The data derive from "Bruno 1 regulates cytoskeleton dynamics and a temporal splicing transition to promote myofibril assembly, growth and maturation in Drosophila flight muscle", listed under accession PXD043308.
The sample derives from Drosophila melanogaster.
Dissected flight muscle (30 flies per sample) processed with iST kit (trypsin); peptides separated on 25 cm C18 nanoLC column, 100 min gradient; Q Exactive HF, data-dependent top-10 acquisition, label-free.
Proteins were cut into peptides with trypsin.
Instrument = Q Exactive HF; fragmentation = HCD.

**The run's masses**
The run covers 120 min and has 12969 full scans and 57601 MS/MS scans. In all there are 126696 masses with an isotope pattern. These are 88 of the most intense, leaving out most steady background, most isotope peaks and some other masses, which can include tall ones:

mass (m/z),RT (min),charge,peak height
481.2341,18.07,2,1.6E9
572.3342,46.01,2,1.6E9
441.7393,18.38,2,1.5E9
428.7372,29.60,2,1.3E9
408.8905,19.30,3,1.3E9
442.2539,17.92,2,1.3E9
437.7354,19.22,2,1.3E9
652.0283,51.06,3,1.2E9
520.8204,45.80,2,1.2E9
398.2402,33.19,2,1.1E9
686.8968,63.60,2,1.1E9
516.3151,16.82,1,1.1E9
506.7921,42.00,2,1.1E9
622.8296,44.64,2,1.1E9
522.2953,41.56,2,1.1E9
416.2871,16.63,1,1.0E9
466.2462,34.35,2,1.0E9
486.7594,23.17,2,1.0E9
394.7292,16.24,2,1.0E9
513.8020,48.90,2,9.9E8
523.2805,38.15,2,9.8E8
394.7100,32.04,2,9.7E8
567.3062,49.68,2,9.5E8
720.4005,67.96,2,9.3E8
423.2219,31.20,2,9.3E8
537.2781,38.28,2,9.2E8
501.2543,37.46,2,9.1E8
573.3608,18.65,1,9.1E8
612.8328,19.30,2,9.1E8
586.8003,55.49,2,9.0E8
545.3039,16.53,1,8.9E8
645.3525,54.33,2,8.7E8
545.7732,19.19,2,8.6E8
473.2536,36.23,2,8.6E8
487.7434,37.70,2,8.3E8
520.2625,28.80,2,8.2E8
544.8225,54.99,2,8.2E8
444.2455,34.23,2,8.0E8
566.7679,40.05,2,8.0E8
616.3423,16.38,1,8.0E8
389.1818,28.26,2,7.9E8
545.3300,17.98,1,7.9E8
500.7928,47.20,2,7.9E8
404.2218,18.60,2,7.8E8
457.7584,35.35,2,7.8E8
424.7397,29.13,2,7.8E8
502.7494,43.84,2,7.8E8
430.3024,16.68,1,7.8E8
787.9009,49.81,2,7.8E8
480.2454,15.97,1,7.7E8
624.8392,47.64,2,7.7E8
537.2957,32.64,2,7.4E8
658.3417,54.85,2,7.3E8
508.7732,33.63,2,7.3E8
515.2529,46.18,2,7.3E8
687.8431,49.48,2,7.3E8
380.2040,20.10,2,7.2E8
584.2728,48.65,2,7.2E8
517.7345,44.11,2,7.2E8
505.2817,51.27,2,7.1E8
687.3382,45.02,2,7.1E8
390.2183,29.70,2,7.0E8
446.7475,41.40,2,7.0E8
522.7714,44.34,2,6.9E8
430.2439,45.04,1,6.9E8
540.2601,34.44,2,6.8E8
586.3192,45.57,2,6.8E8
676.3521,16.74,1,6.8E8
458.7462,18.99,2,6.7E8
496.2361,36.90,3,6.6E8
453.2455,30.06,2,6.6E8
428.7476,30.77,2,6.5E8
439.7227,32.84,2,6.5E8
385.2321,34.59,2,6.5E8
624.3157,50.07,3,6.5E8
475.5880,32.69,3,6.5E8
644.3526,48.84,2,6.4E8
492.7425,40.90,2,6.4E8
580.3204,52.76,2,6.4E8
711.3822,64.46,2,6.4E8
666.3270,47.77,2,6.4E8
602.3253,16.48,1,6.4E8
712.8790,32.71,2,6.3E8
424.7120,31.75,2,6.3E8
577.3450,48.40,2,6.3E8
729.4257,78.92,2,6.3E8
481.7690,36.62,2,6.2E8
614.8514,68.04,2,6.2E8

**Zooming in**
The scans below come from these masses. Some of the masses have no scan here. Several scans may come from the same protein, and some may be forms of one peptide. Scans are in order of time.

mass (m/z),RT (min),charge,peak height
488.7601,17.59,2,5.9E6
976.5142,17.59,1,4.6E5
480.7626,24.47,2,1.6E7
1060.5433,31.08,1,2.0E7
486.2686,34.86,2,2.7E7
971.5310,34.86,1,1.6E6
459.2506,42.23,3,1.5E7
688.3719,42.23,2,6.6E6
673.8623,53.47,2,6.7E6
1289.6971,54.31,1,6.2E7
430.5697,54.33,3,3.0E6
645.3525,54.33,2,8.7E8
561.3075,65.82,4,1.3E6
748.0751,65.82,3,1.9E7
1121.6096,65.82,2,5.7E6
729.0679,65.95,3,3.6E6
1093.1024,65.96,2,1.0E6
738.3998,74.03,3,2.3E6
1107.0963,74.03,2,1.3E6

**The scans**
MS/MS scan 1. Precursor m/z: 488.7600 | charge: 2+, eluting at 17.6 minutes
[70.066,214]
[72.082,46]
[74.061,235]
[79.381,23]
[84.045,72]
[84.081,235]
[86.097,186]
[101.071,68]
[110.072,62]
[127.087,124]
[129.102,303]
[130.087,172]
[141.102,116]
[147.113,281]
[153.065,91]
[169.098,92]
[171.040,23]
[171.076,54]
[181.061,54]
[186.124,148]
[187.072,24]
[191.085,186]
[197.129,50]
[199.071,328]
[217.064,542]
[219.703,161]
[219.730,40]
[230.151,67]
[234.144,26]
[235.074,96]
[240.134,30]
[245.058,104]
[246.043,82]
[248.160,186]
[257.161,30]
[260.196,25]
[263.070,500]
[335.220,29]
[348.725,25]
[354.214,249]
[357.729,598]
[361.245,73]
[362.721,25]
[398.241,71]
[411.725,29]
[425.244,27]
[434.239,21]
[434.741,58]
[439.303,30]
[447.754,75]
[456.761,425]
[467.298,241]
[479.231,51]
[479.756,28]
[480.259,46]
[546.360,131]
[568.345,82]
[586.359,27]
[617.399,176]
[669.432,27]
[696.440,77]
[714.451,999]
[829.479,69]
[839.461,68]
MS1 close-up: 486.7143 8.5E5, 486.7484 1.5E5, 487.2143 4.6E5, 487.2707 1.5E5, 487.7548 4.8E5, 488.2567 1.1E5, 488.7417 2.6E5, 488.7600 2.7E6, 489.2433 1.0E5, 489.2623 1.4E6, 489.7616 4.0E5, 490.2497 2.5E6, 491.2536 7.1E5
Ranked matches:
#1 M[Oxidation]DPAK[Carbamidomethyl]ITK [strong]
Source protein: ATP synthase subunit alpha, mitochondrial (blw, P35381)
Fragment matches: {"y6": 714.451, "y6^2": 357.729, "b2": 263.070, "precursor-CH4SO^2": 456.761, "b2-CH4SO": 199.071, "y1-H2O": 129.102, "y1": 147.113, "int. PAK[Carbamidomethyl]": 354.214, "int. PAK[Carbamidomethyl]I": 467.298, "imm(K-NH3)": 84.081, "imm(T)": 74.061, "imm(P)": 70.066, "imm(L/I)": 86.097, "y2": 248.160, "y5": 617.399, "y1-NH3": 130.087, "y4": 546.360, "int. PA-CO": 141.102, "b2-H2O": 245.058, "a2": 235.074, "int. PA": 169.098, "int. PAK[Carbamidomethyl]IT": 568.345, "y6-H2O": 696.440, "y3": 361.245, "y7": 829.479, "y2-H2O": 230.151, "int. AK[Carbamidomethyl]": 257.161, "precursor-H2O^2": 479.756, "y6-H2O^2": 348.725}

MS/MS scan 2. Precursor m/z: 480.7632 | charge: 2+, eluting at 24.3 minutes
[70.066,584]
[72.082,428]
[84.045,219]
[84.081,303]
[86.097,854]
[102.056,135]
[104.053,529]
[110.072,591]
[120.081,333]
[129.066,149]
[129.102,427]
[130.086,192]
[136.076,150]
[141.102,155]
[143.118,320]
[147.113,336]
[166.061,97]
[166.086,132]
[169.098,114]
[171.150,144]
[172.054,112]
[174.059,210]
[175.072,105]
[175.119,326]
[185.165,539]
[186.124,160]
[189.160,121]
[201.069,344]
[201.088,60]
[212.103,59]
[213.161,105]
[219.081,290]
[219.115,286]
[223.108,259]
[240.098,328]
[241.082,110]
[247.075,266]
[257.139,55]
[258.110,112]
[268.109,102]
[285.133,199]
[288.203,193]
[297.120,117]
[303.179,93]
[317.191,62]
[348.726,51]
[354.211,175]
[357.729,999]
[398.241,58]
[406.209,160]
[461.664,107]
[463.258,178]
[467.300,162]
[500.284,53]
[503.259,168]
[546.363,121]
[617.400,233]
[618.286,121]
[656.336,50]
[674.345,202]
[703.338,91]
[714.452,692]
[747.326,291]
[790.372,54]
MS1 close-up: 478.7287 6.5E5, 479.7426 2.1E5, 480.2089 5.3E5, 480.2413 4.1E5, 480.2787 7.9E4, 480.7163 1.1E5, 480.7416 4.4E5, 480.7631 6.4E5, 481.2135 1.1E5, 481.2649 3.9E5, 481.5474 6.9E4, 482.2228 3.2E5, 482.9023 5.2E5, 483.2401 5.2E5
Ranked matches:
#1 MDPAK[Carbamidomethyl]ITK [weak]
Source protein: ATP synthase subunit alpha, mitochondrial (blw, P35381), if the peptide is right
Fragment matches: {"y6^2": 357.729, "imm(L/I)": 86.097, "y6": 714.452, "imm(P)": 70.066, "imm(M)": 104.053, "y1-H2O": 129.102, "y1": 147.113, "imm(K-NH3)": 84.081, "a2": 219.081, "b2": 247.075, "y5": 617.400, "y1-NH3": 130.086, "int. PAK[Carbamidomethyl]": 354.211, "int. PAK[Carbamidomethyl]I": 467.300, "y4": 546.363, "y6-H2O^2": 348.726}

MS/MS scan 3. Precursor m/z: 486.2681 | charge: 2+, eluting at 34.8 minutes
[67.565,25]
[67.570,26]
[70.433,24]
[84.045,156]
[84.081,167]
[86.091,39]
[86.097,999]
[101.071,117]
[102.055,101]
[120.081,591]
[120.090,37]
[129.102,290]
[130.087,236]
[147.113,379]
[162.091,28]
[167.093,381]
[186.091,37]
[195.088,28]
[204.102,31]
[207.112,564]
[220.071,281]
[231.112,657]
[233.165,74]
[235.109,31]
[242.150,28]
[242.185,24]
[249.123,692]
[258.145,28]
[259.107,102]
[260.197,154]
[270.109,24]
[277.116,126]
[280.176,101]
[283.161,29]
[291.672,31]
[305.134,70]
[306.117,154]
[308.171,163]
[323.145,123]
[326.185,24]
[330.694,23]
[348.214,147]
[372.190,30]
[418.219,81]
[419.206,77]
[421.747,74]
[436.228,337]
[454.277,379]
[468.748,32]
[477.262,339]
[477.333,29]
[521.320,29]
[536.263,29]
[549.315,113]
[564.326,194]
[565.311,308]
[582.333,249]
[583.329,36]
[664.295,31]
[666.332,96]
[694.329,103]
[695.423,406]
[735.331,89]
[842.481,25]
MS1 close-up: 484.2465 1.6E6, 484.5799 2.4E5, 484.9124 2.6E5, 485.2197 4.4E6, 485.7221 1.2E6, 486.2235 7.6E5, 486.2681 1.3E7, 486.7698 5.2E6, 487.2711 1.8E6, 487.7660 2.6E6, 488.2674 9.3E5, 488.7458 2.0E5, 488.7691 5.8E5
Ranked matches:
#1 EFLQH[Carbamidomethyl]IK [strong]
Source protein: ATP synthase subunit alpha, mitochondrial (blw, P35381)
Fragment matches: {"imm(L/I)": 86.097, "a2": 249.123, "imm(F)": 120.081, "y5": 695.423, "y1": 147.113, "y3": 454.277, "precursor-H2O^2": 477.262, "int. LQH[Carbamidomethyl]": 436.228, "y4-NH3": 565.311, "y1-H2O": 129.102, "y4": 582.333, "y1-NH3": 130.087, "y4-H2O": 564.326, "imm(K-NH3)": 84.081, "int. H[Carbamidomethyl]I": 308.171, "imm(E-H2O)": 84.045, "y2": 260.197, "y5^2": 348.214, "b2": 277.116, "int. QH[Carbamidomethyl]": 323.145, "imm(Q)": 101.071, "int. LQH[Carbamidomethyl]I": 549.315, "b5-H2O": 694.329, "b2-H2O": 259.107, "a1": 102.055, "int. H[Carbamidomethyl]I-CO": 280.176, "y6^2": 421.747, "y4^2": 291.672, "b3-H2O": 372.190, "y4-NH3^2": 283.161, "int. LQ": 242.150, "y6": 842.481, "y2-H2O": 242.185}

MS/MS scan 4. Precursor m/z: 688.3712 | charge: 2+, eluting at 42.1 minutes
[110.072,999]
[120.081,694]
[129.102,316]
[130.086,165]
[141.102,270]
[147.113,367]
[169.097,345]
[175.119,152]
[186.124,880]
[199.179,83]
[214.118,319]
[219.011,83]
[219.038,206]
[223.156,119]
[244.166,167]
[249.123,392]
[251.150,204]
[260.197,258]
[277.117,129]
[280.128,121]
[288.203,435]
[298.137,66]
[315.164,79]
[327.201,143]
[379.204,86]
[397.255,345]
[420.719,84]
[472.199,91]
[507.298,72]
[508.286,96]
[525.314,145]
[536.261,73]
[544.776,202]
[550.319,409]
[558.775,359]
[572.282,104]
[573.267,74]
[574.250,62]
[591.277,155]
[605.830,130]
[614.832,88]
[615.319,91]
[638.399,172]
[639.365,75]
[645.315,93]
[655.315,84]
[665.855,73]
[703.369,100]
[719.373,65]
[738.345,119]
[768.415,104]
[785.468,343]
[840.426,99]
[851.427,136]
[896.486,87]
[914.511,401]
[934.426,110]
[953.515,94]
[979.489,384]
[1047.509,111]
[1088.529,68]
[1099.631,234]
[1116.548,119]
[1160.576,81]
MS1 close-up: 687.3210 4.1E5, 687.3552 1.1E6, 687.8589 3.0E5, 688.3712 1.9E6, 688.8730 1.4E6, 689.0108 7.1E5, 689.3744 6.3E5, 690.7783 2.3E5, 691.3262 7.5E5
Compared with scan 3, this peptide measures about 404.21 Da heavier. Recurring here: that scan's y1 and y2. Moved by the same mass, divided by the ion's charge: scan 3's y5 to 1099.631 (y8 here), y5^2 to 550.319 (y8^2 here).
Ranked matches:
#1 FEK[Carbamidomethyl]EFLQHIK [strong]
Source protein: ATP synthase subunit alpha, mitochondrial (blw, P35381)
Fragment matches: {"imm(H)": 110.072, "imm(F)": 120.081, "y8^2": 550.319, "y7": 914.511, "a2": 249.123, "b7": 979.489, "y1": 147.113, "b8^2": 558.775, "y3": 397.255, "y6": 785.468, "y1-H2O": 129.102, "y2": 260.197, "y8": 1099.631, "int. HI": 251.150, "y5": 638.399, "y1-NH3": 130.086, "b4": 591.277, "y4": 525.314, "b6": 851.427, "y9-H2O^2": 605.830, "b2": 277.117, "int. HI-CO": 223.156, "b5": 738.345, "b8": 1116.548, "y4-NH3": 508.286, "b9^2": 615.319, "y9^2": 614.832, "int. EK[Carbamidomethyl]": 315.164, "b4-H2O": 573.267, "b4-NH3": 574.250}

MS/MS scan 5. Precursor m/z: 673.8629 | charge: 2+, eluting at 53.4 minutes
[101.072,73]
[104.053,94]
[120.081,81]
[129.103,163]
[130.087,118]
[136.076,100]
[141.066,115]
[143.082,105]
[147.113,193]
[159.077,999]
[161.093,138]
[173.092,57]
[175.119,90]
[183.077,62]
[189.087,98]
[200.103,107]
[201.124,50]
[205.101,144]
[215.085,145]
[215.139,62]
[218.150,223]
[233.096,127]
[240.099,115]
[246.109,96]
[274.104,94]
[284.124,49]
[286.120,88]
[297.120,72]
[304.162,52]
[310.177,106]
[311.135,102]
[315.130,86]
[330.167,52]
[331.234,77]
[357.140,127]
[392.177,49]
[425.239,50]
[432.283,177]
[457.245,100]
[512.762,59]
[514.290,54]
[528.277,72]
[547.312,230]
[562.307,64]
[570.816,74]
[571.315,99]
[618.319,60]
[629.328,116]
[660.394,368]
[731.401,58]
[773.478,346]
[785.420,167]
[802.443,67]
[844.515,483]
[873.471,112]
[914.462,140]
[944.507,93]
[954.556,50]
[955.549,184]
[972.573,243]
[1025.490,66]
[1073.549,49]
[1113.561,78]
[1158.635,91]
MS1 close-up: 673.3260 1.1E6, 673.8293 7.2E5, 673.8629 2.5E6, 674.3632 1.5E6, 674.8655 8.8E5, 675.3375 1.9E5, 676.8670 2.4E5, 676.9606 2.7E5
Ranked matches:
#1 [Carbamidomethyl]-TSEQALLDTIAK [weak]
#2 TSE[Carbamidomethyl]QALLDTIAK [very weak]
The doubt is over which residue is modified.
Source protein: ATP synthase subunit alpha, mitochondrial (blw, P35381), if the peptide is right
Fragment matches, assuming the first: {"b1": 159.077, "y8": 844.515, "y6": 660.394, "y7": 773.478, "y9": 972.573, "y5": 547.312, "y2": 218.150, "y1": 147.113, "y9-NH3": 955.549, "y4": 432.283, "y1-H2O": 129.103, "b3-H2O": 357.140, "y1-NH3": 130.087, "int. QA": 200.103, "b2": 246.109, "y3": 331.234, "imm(Q)": 101.072, "int. TI": 215.139, "int. LDT": 330.167, "y2-NH3": 201.124, "y9-H2O": 954.556}

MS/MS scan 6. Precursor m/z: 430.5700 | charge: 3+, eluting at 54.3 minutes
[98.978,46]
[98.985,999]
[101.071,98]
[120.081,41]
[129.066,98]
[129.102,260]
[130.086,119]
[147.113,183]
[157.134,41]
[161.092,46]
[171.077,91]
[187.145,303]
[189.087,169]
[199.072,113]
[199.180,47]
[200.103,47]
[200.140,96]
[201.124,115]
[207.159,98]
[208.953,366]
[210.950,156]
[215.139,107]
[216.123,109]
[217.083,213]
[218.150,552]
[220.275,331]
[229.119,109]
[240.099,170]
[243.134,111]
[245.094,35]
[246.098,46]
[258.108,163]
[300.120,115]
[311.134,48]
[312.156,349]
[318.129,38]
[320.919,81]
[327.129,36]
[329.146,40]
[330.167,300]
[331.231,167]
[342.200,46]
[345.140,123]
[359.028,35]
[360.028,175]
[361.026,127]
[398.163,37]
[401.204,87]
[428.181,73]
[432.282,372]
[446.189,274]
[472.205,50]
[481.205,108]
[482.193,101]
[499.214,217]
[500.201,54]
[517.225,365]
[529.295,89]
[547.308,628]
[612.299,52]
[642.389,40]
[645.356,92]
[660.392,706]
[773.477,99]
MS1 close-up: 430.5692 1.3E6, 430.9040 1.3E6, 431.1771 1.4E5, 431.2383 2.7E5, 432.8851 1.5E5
Ranked matches:
#1 TSEQALLDTIAK [very strong]
Source protein: ATP synthase subunit alpha, mitochondrial (blw, P35381)
Fragment matches: {"y6": 660.392, "y5": 547.308, "y2": 218.150, "y4": 432.282, "b5": 517.225, "int. LDT-H2O": 312.156, "int. TI-CO": 187.145, "int. LDT": 330.167, "b4": 446.189, "y1-H2O": 129.102, "b5-H2O": 499.214, "int. SE": 217.083, "y1": 147.113, "int. EQ-H2O": 240.099, "b2": 189.087, "y3": 331.231, "int. EQ": 258.108, "int. SEQ": 345.140, "y1-NH3": 130.086, "y2-NH3": 201.124, "b3-H2O": 300.120, "int. SE-H2O": 199.072, "int. LD": 229.119, "int. TI": 215.139, "y7": 773.477, "imm(Q)": 101.071, "y2-H2O": 200.140, "precursor^2": 645.356, "b2-H2O": 171.077, "y5-H2O": 529.295, "int. DTIA": 401.204, "b4-H2O": 428.181, "b5-NH3": 500.201, "b6-H2O": 612.299, "int. EQA-H2O": 311.134, "int. QA": 200.103, "int. LLD": 342.200, "a2": 161.092, "int. EQA": 329.146, "b3": 318.129, "int. SEQ-H2O": 327.129}

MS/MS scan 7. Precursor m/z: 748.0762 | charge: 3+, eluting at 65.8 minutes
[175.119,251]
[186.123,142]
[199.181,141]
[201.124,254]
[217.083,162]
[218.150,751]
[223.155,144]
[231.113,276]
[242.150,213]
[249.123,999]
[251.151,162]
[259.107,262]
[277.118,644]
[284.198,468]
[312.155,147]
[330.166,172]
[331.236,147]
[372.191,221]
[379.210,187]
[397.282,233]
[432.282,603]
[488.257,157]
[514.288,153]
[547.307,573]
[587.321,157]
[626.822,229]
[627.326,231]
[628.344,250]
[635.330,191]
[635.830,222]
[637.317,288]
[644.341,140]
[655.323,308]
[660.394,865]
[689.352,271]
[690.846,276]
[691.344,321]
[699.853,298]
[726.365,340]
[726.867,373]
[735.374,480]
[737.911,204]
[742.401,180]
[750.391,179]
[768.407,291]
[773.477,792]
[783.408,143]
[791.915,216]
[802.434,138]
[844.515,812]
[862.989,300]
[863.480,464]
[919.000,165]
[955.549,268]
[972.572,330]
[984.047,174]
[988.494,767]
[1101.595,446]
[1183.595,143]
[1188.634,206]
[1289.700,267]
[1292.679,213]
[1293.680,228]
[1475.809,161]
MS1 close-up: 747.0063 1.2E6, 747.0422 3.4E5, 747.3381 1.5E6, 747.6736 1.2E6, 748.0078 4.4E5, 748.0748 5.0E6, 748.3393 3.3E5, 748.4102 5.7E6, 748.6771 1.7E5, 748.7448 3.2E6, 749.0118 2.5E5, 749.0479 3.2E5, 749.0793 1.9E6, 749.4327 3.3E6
Against scan 6, the neutral mass is about 952.52 Da heavier. Shared peaks include scan 6's y2, y3, y4, y5, y6 and y7.
Ranked matches:
#1 EFLQHIK[Carbamidomethyl]TSEQALLDTIAK [strong]
Source protein: ATP synthase subunit alpha, mitochondrial (blw, P35381)
Fragment matches: {"a2": 249.123, "y6": 660.394, "y8": 844.515, "y7": 773.477, "y2": 218.150, "b2": 277.118, "y4": 432.282, "y5": 547.307, "b12^2": 735.374, "b12-NH3^2": 726.867, "b12-H2O^2": 726.365, "y9": 972.572, "b11-NH3^2": 691.344, "b5": 655.323, "y15^2": 862.989, "b11^2": 699.853, "b6": 768.407, "b5-H2O": 637.317, "b11-H2O^2": 690.846, "y9-NH3": 955.549, "y12": 1289.700, "b2-H2O": 259.107, "y2-NH3": 201.124, "a5": 627.326, "b10-H2O^2": 626.822, "b10^2": 635.830, "b3-H2O": 372.191, "b13^2": 791.915, "int. LQ": 242.150, "y11": 1188.634, "y13^2": 737.911, "int. LQH": 379.210, "precursor-NH3^3": 742.401, "b6-H2O": 750.391, "int. LDT": 330.166, "int. HI": 251.151, "int. SE": 217.083, "int. LDT-H2O": 312.155, "y3": 331.236, "int. HI-CO": 223.155, "b13-NH3^2": 783.408}

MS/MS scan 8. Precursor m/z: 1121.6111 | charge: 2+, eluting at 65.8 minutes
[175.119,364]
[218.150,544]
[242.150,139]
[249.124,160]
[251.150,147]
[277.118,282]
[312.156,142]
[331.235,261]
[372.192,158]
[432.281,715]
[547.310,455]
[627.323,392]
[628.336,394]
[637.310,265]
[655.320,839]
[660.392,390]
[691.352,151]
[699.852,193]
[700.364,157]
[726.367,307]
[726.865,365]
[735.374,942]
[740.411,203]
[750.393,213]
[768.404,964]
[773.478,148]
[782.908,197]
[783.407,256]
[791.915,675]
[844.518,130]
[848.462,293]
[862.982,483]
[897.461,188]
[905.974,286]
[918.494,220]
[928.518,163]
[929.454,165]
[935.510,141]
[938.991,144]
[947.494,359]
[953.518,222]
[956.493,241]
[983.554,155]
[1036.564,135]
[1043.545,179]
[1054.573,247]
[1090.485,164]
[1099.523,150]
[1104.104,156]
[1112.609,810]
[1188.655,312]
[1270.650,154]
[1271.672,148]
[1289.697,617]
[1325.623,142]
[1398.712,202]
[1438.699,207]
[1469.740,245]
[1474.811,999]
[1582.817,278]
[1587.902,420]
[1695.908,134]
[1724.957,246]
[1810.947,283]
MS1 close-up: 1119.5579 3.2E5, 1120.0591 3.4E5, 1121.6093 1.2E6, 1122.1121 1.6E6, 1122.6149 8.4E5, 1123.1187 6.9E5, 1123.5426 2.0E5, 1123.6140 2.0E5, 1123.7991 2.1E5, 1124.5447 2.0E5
Same neutral mass as scan 7, in a different charge state and at about the same time. The peaks in common include that scan's y4, y5, y6, y7, y8, y11, y12 and y15^2.
Ranked matches:
#1 EFLQHIK[Carbamidomethyl]TSEQALLDTIAK [strong]
Source protein: ATP synthase subunit alpha, mitochondrial (blw, P35381)
Fragment matches: {"y13": 1474.811, "b6": 768.404, "b12^2": 735.374, "b5": 655.320, "precursor-H2O^2": 1112.609, "y4": 432.281, "b13^2": 791.915, "y12": 1289.697, "y2": 218.150, "y15^2": 862.982, "y5": 547.310, "y14": 1587.902, "a5": 627.323, "y6": 660.392, "b12-NH3^2": 726.865, "b16-H2O^2": 947.494, "y11": 1188.655, "b12-H2O^2": 726.367, "b14^2": 848.462, "b15^2": 905.974, "b15": 1810.947, "b2": 277.118, "b13": 1582.817, "b5-H2O": 637.310, "y3": 331.235, "b13-NH3^2": 783.407, "b8": 1054.573, "y15": 1724.957, "b12": 1469.740, "b16^2": 956.493, "b7": 953.518, "y16-NH3^2": 918.494, "b6-H2O": 750.393, "a6": 740.411, "b11": 1398.712, "b13-H2O^2": 782.908, "b11^2": 699.852, "b15-NH3^2": 897.461, "a2": 249.124, "b3-H2O": 372.192, "y17^2": 983.554, "b10": 1270.650, "y12-H2O": 1271.672, "y7": 773.478, "int. HI": 251.150, "b7-H2O": 935.510, "int. LQ": 242.150, "b8-H2O": 1036.564, "b14": 1695.908, "y8": 844.518}

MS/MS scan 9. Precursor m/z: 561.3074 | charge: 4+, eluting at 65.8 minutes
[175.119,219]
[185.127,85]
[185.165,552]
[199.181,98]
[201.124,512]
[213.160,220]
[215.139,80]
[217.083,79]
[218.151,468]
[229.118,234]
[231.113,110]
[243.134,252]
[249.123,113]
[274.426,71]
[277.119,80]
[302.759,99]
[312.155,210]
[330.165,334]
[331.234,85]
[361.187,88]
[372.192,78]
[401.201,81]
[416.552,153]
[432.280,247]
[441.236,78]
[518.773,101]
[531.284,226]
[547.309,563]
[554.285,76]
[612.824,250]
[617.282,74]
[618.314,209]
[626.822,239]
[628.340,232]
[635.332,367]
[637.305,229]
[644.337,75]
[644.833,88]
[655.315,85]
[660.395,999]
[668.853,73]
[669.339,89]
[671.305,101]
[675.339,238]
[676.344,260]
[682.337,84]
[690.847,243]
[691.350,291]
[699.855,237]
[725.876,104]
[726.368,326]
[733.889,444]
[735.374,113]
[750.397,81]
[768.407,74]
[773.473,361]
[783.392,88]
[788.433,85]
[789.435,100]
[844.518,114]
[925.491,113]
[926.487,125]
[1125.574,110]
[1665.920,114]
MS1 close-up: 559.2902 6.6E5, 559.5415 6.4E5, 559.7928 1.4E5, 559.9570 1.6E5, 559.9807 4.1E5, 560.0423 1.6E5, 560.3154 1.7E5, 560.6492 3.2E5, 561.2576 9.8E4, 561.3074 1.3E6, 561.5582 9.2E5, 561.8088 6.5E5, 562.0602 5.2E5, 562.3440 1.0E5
Same neutral mass as scan 7, at another charge and at about the same time. Recurring here: that scan's b12^2, y2, y3, y4, y5, y6, y7 and y8.
Ranked matches:
#1 EFLQHIK[Carbamidomethyl]TSEQALLDTIAK [weak]
#2 EFLQHIKTSE[Carbamidomethyl]QALLDTIAK [very weak]
The doubt is over which residue is modified.
Source protein: ATP synthase subunit alpha, mitochondrial (blw, P35381), if the peptide is right
Fragment matches, assuming the first: {"y6": 660.395, "y5": 547.309, "y2-NH3": 201.124, "y2": 218.151, "y7": 773.473, "int. LDT": 330.165, "b12-H2O^2": 726.368, "b11-NH3^2": 691.350, "y4": 432.280, "b11-H2O^2": 690.847, "b10-H2O^2": 626.822, "b11^2": 699.855, "int. LD": 229.118, "b5-H2O": 637.305, "int. LDT-H2O": 312.155, "y8": 844.518, "a2": 249.123, "b12^2": 735.374, "b5": 655.315, "int. AL": 185.127, "y3": 331.234, "b6-H2O": 750.397, "int. DTIA": 401.201, "b2": 277.119, "int. TI": 215.139, "int. SE": 217.083, "b3-H2O": 372.192, "b6": 768.407}

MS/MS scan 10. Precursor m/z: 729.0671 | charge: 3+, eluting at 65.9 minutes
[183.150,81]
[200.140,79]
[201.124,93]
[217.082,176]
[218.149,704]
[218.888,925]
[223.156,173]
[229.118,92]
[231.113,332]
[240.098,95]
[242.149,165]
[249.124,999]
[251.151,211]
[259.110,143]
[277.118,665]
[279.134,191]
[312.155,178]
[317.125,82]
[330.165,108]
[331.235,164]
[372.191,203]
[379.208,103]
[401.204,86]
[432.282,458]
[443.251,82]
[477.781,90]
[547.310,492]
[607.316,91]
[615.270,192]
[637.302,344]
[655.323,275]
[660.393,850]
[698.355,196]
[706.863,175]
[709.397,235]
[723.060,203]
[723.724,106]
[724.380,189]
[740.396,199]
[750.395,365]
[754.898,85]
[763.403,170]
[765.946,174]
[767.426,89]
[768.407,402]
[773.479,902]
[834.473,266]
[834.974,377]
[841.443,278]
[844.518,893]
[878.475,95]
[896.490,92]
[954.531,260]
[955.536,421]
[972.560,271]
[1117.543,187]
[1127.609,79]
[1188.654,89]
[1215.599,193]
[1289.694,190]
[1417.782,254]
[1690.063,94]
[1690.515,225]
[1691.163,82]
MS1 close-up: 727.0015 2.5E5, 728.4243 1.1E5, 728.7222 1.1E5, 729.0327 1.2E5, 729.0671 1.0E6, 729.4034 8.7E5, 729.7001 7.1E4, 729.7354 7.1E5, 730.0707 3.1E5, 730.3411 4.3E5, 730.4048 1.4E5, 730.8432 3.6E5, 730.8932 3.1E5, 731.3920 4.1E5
Relative to scan 7, the neutral mass is about 57.03 Da lighter. Shared peaks include that scan's y4, y5, y6, y7, y8, y9, y11 and y12. Shifted by that mass, divided by the ion's charge: scan 7's b10^2 to 607.316, b12^2 to 706.863, b13^2 to 763.403, y13^2 to 709.397, y15^2 to 834.473.
Ranked matches:
#1 EFLQHIKTSEQALLDTIAK [very strong]
Source protein: ATP synthase subunit alpha, mitochondrial (blw, P35381)
Fragment matches: {"a2": 249.124, "y7": 773.479, "y8": 844.518, "y6": 660.393, "y2": 218.149, "b2": 277.118, "y5": 547.310, "y4": 432.282, "y9-NH3": 955.536, "b6": 768.407, "y15^2+i": 834.974, "b6-H2O": 750.395, "b5-H2O": 637.302, "b5": 655.323, "y9": 972.560, "y15^2": 834.473, "y13": 1417.782, "y13^2": 709.397, "int. HI": 251.151, "precursor-H2O^3": 723.060, "b3-H2O": 372.191, "b12-NH3^2": 698.355, "y12": 1289.694, "int. LDT-H2O": 312.155, "int. SE": 217.082, "b12^2": 706.863, "y14^2": 765.946, "int. HI-CO": 223.156, "b13^2": 763.403, "int. LQ": 242.149, "y3": 331.235, "b2-H2O": 259.110, "int. LDT": 330.165, "int. LQH": 379.208, "b7-H2O": 878.475, "y2-NH3": 201.124, "b7": 896.490, "int. LD": 229.118, "b10^2": 607.316, "y9-H2O^2": 477.781, "y11": 1188.654, "int. DTIA": 401.204, "b13-NH3^2": 754.898, "int. LLDT": 443.251, "y2-H2O": 200.140}

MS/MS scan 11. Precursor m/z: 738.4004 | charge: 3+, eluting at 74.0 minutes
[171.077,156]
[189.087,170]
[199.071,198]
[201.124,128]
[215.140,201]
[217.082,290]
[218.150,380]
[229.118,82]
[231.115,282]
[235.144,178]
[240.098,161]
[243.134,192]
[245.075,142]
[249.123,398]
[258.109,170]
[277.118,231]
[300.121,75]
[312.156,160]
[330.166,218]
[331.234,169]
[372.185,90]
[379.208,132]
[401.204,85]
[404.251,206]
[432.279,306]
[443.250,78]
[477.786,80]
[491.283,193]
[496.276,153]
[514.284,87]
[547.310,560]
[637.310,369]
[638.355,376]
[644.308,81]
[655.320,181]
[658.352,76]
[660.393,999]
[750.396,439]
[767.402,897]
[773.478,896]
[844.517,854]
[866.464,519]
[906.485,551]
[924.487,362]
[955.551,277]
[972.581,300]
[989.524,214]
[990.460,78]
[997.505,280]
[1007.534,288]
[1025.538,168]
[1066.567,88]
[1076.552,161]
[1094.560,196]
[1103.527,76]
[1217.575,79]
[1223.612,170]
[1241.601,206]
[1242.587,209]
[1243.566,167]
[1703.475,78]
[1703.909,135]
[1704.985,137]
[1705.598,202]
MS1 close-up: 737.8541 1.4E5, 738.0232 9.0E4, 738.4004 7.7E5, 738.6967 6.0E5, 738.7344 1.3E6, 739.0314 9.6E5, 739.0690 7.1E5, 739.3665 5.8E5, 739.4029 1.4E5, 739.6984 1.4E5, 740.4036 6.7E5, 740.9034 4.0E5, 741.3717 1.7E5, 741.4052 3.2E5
Compared with scan 10, the neutral mass is about 28.00 Da heavier. The peaks in common include that scan's y2, y3, y4, y5, y6, y7, y8 and y9. Shifted by that mass: scan 10's b7 to 924.487.
Ranked matches:
#1 EFLQHIK[Formyl]TSEQALLDTIAK [strong]
Source protein: ATP synthase subunit alpha, mitochondrial (blw, P35381)
Fragment matches: {"y6": 660.393, "y7": 773.478, "y8": 844.517, "y5": 547.310, "b7-H2O": 906.485, "b6-H2O": 750.396, "a2": 249.123, "y2": 218.150, "b5-H2O": 637.310, "b7": 924.487, "y4": 432.279, "y9": 972.581, "int. SE": 217.082, "b8-H2O": 1007.534, "y9-NH3": 955.551, "b2": 277.118, "int. LDT": 330.166, "b17-H2O^2": 989.524, "b10": 1241.601, "int. TI": 215.140, "int. SE-H2O": 199.071, "b9-H2O": 1094.560, "b5": 655.320, "int. TS": 189.087, "int. EQ": 258.109, "b10-H2O": 1223.612, "y3": 331.234, "b8": 1025.538, "int. EQ-H2O": 240.098, "int. LDT-H2O": 312.156, "int. TS-H2O": 171.077, "int. LQH": 379.208, "y2-NH3": 201.124, "int. DTIA": 401.204, "int. LD": 229.118, "y9-H2O^2": 477.786, "int. LLDT": 443.250}

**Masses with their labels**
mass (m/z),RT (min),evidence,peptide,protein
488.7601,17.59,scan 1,M[Oxidation]DPAK[Carbamidomethyl]ITK,blw
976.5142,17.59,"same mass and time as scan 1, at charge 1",M[Oxidation]DPAK[Carbamidomethyl]ITK,blw
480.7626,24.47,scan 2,MDPAK[Carbamidomethyl]ITK (only a guess),"blw, if the peptide is right"
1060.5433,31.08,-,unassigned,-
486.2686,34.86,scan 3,EFLQH[Carbamidomethyl]IK,blw
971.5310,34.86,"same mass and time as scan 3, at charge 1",EFLQH[Carbamidomethyl]IK,blw
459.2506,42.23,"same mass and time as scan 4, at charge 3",FEK[Carbamidomethyl]EFLQHIK,blw
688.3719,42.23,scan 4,FEK[Carbamidomethyl]EFLQHIK,blw
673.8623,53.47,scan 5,[Carbamidomethyl]-TSEQALLDTIAK (uncertain),"blw, if the peptide is right"
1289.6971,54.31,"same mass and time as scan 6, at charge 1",TSEQALLDTIAK,blw
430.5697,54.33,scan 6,TSEQALLDTIAK,blw
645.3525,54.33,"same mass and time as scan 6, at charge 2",TSEQALLDTIAK,blw
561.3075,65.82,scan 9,EFLQHIK[Carbamidomethyl]TSEQALLDTIAK (uncertain),"blw, if the peptide is right"
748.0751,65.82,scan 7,EFLQHIK[Carbamidomethyl]TSEQALLDTIAK,blw
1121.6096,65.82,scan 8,EFLQHIK[Carbamidomethyl]TSEQALLDTIAK,blw
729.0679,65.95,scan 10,EFLQHIKTSEQALLDTIAK,blw
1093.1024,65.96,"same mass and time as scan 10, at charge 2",EFLQHIKTSEQALLDTIAK,blw
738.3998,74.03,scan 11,EFLQHIK[Formyl]TSEQALLDTIAK,blw
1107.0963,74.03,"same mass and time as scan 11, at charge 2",EFLQHIK[Formyl]TSEQALLDTIAK,blw

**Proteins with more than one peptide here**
- Scans 1, 3, 4, 6, 7, 8, 10 and 11: 5 peptides of ATP synthase subunit alpha, mitochondrial (blw, P35381). These scans cover residues 498-527 of its 552 residues. Scans 2, 5 and 9 may belong here too.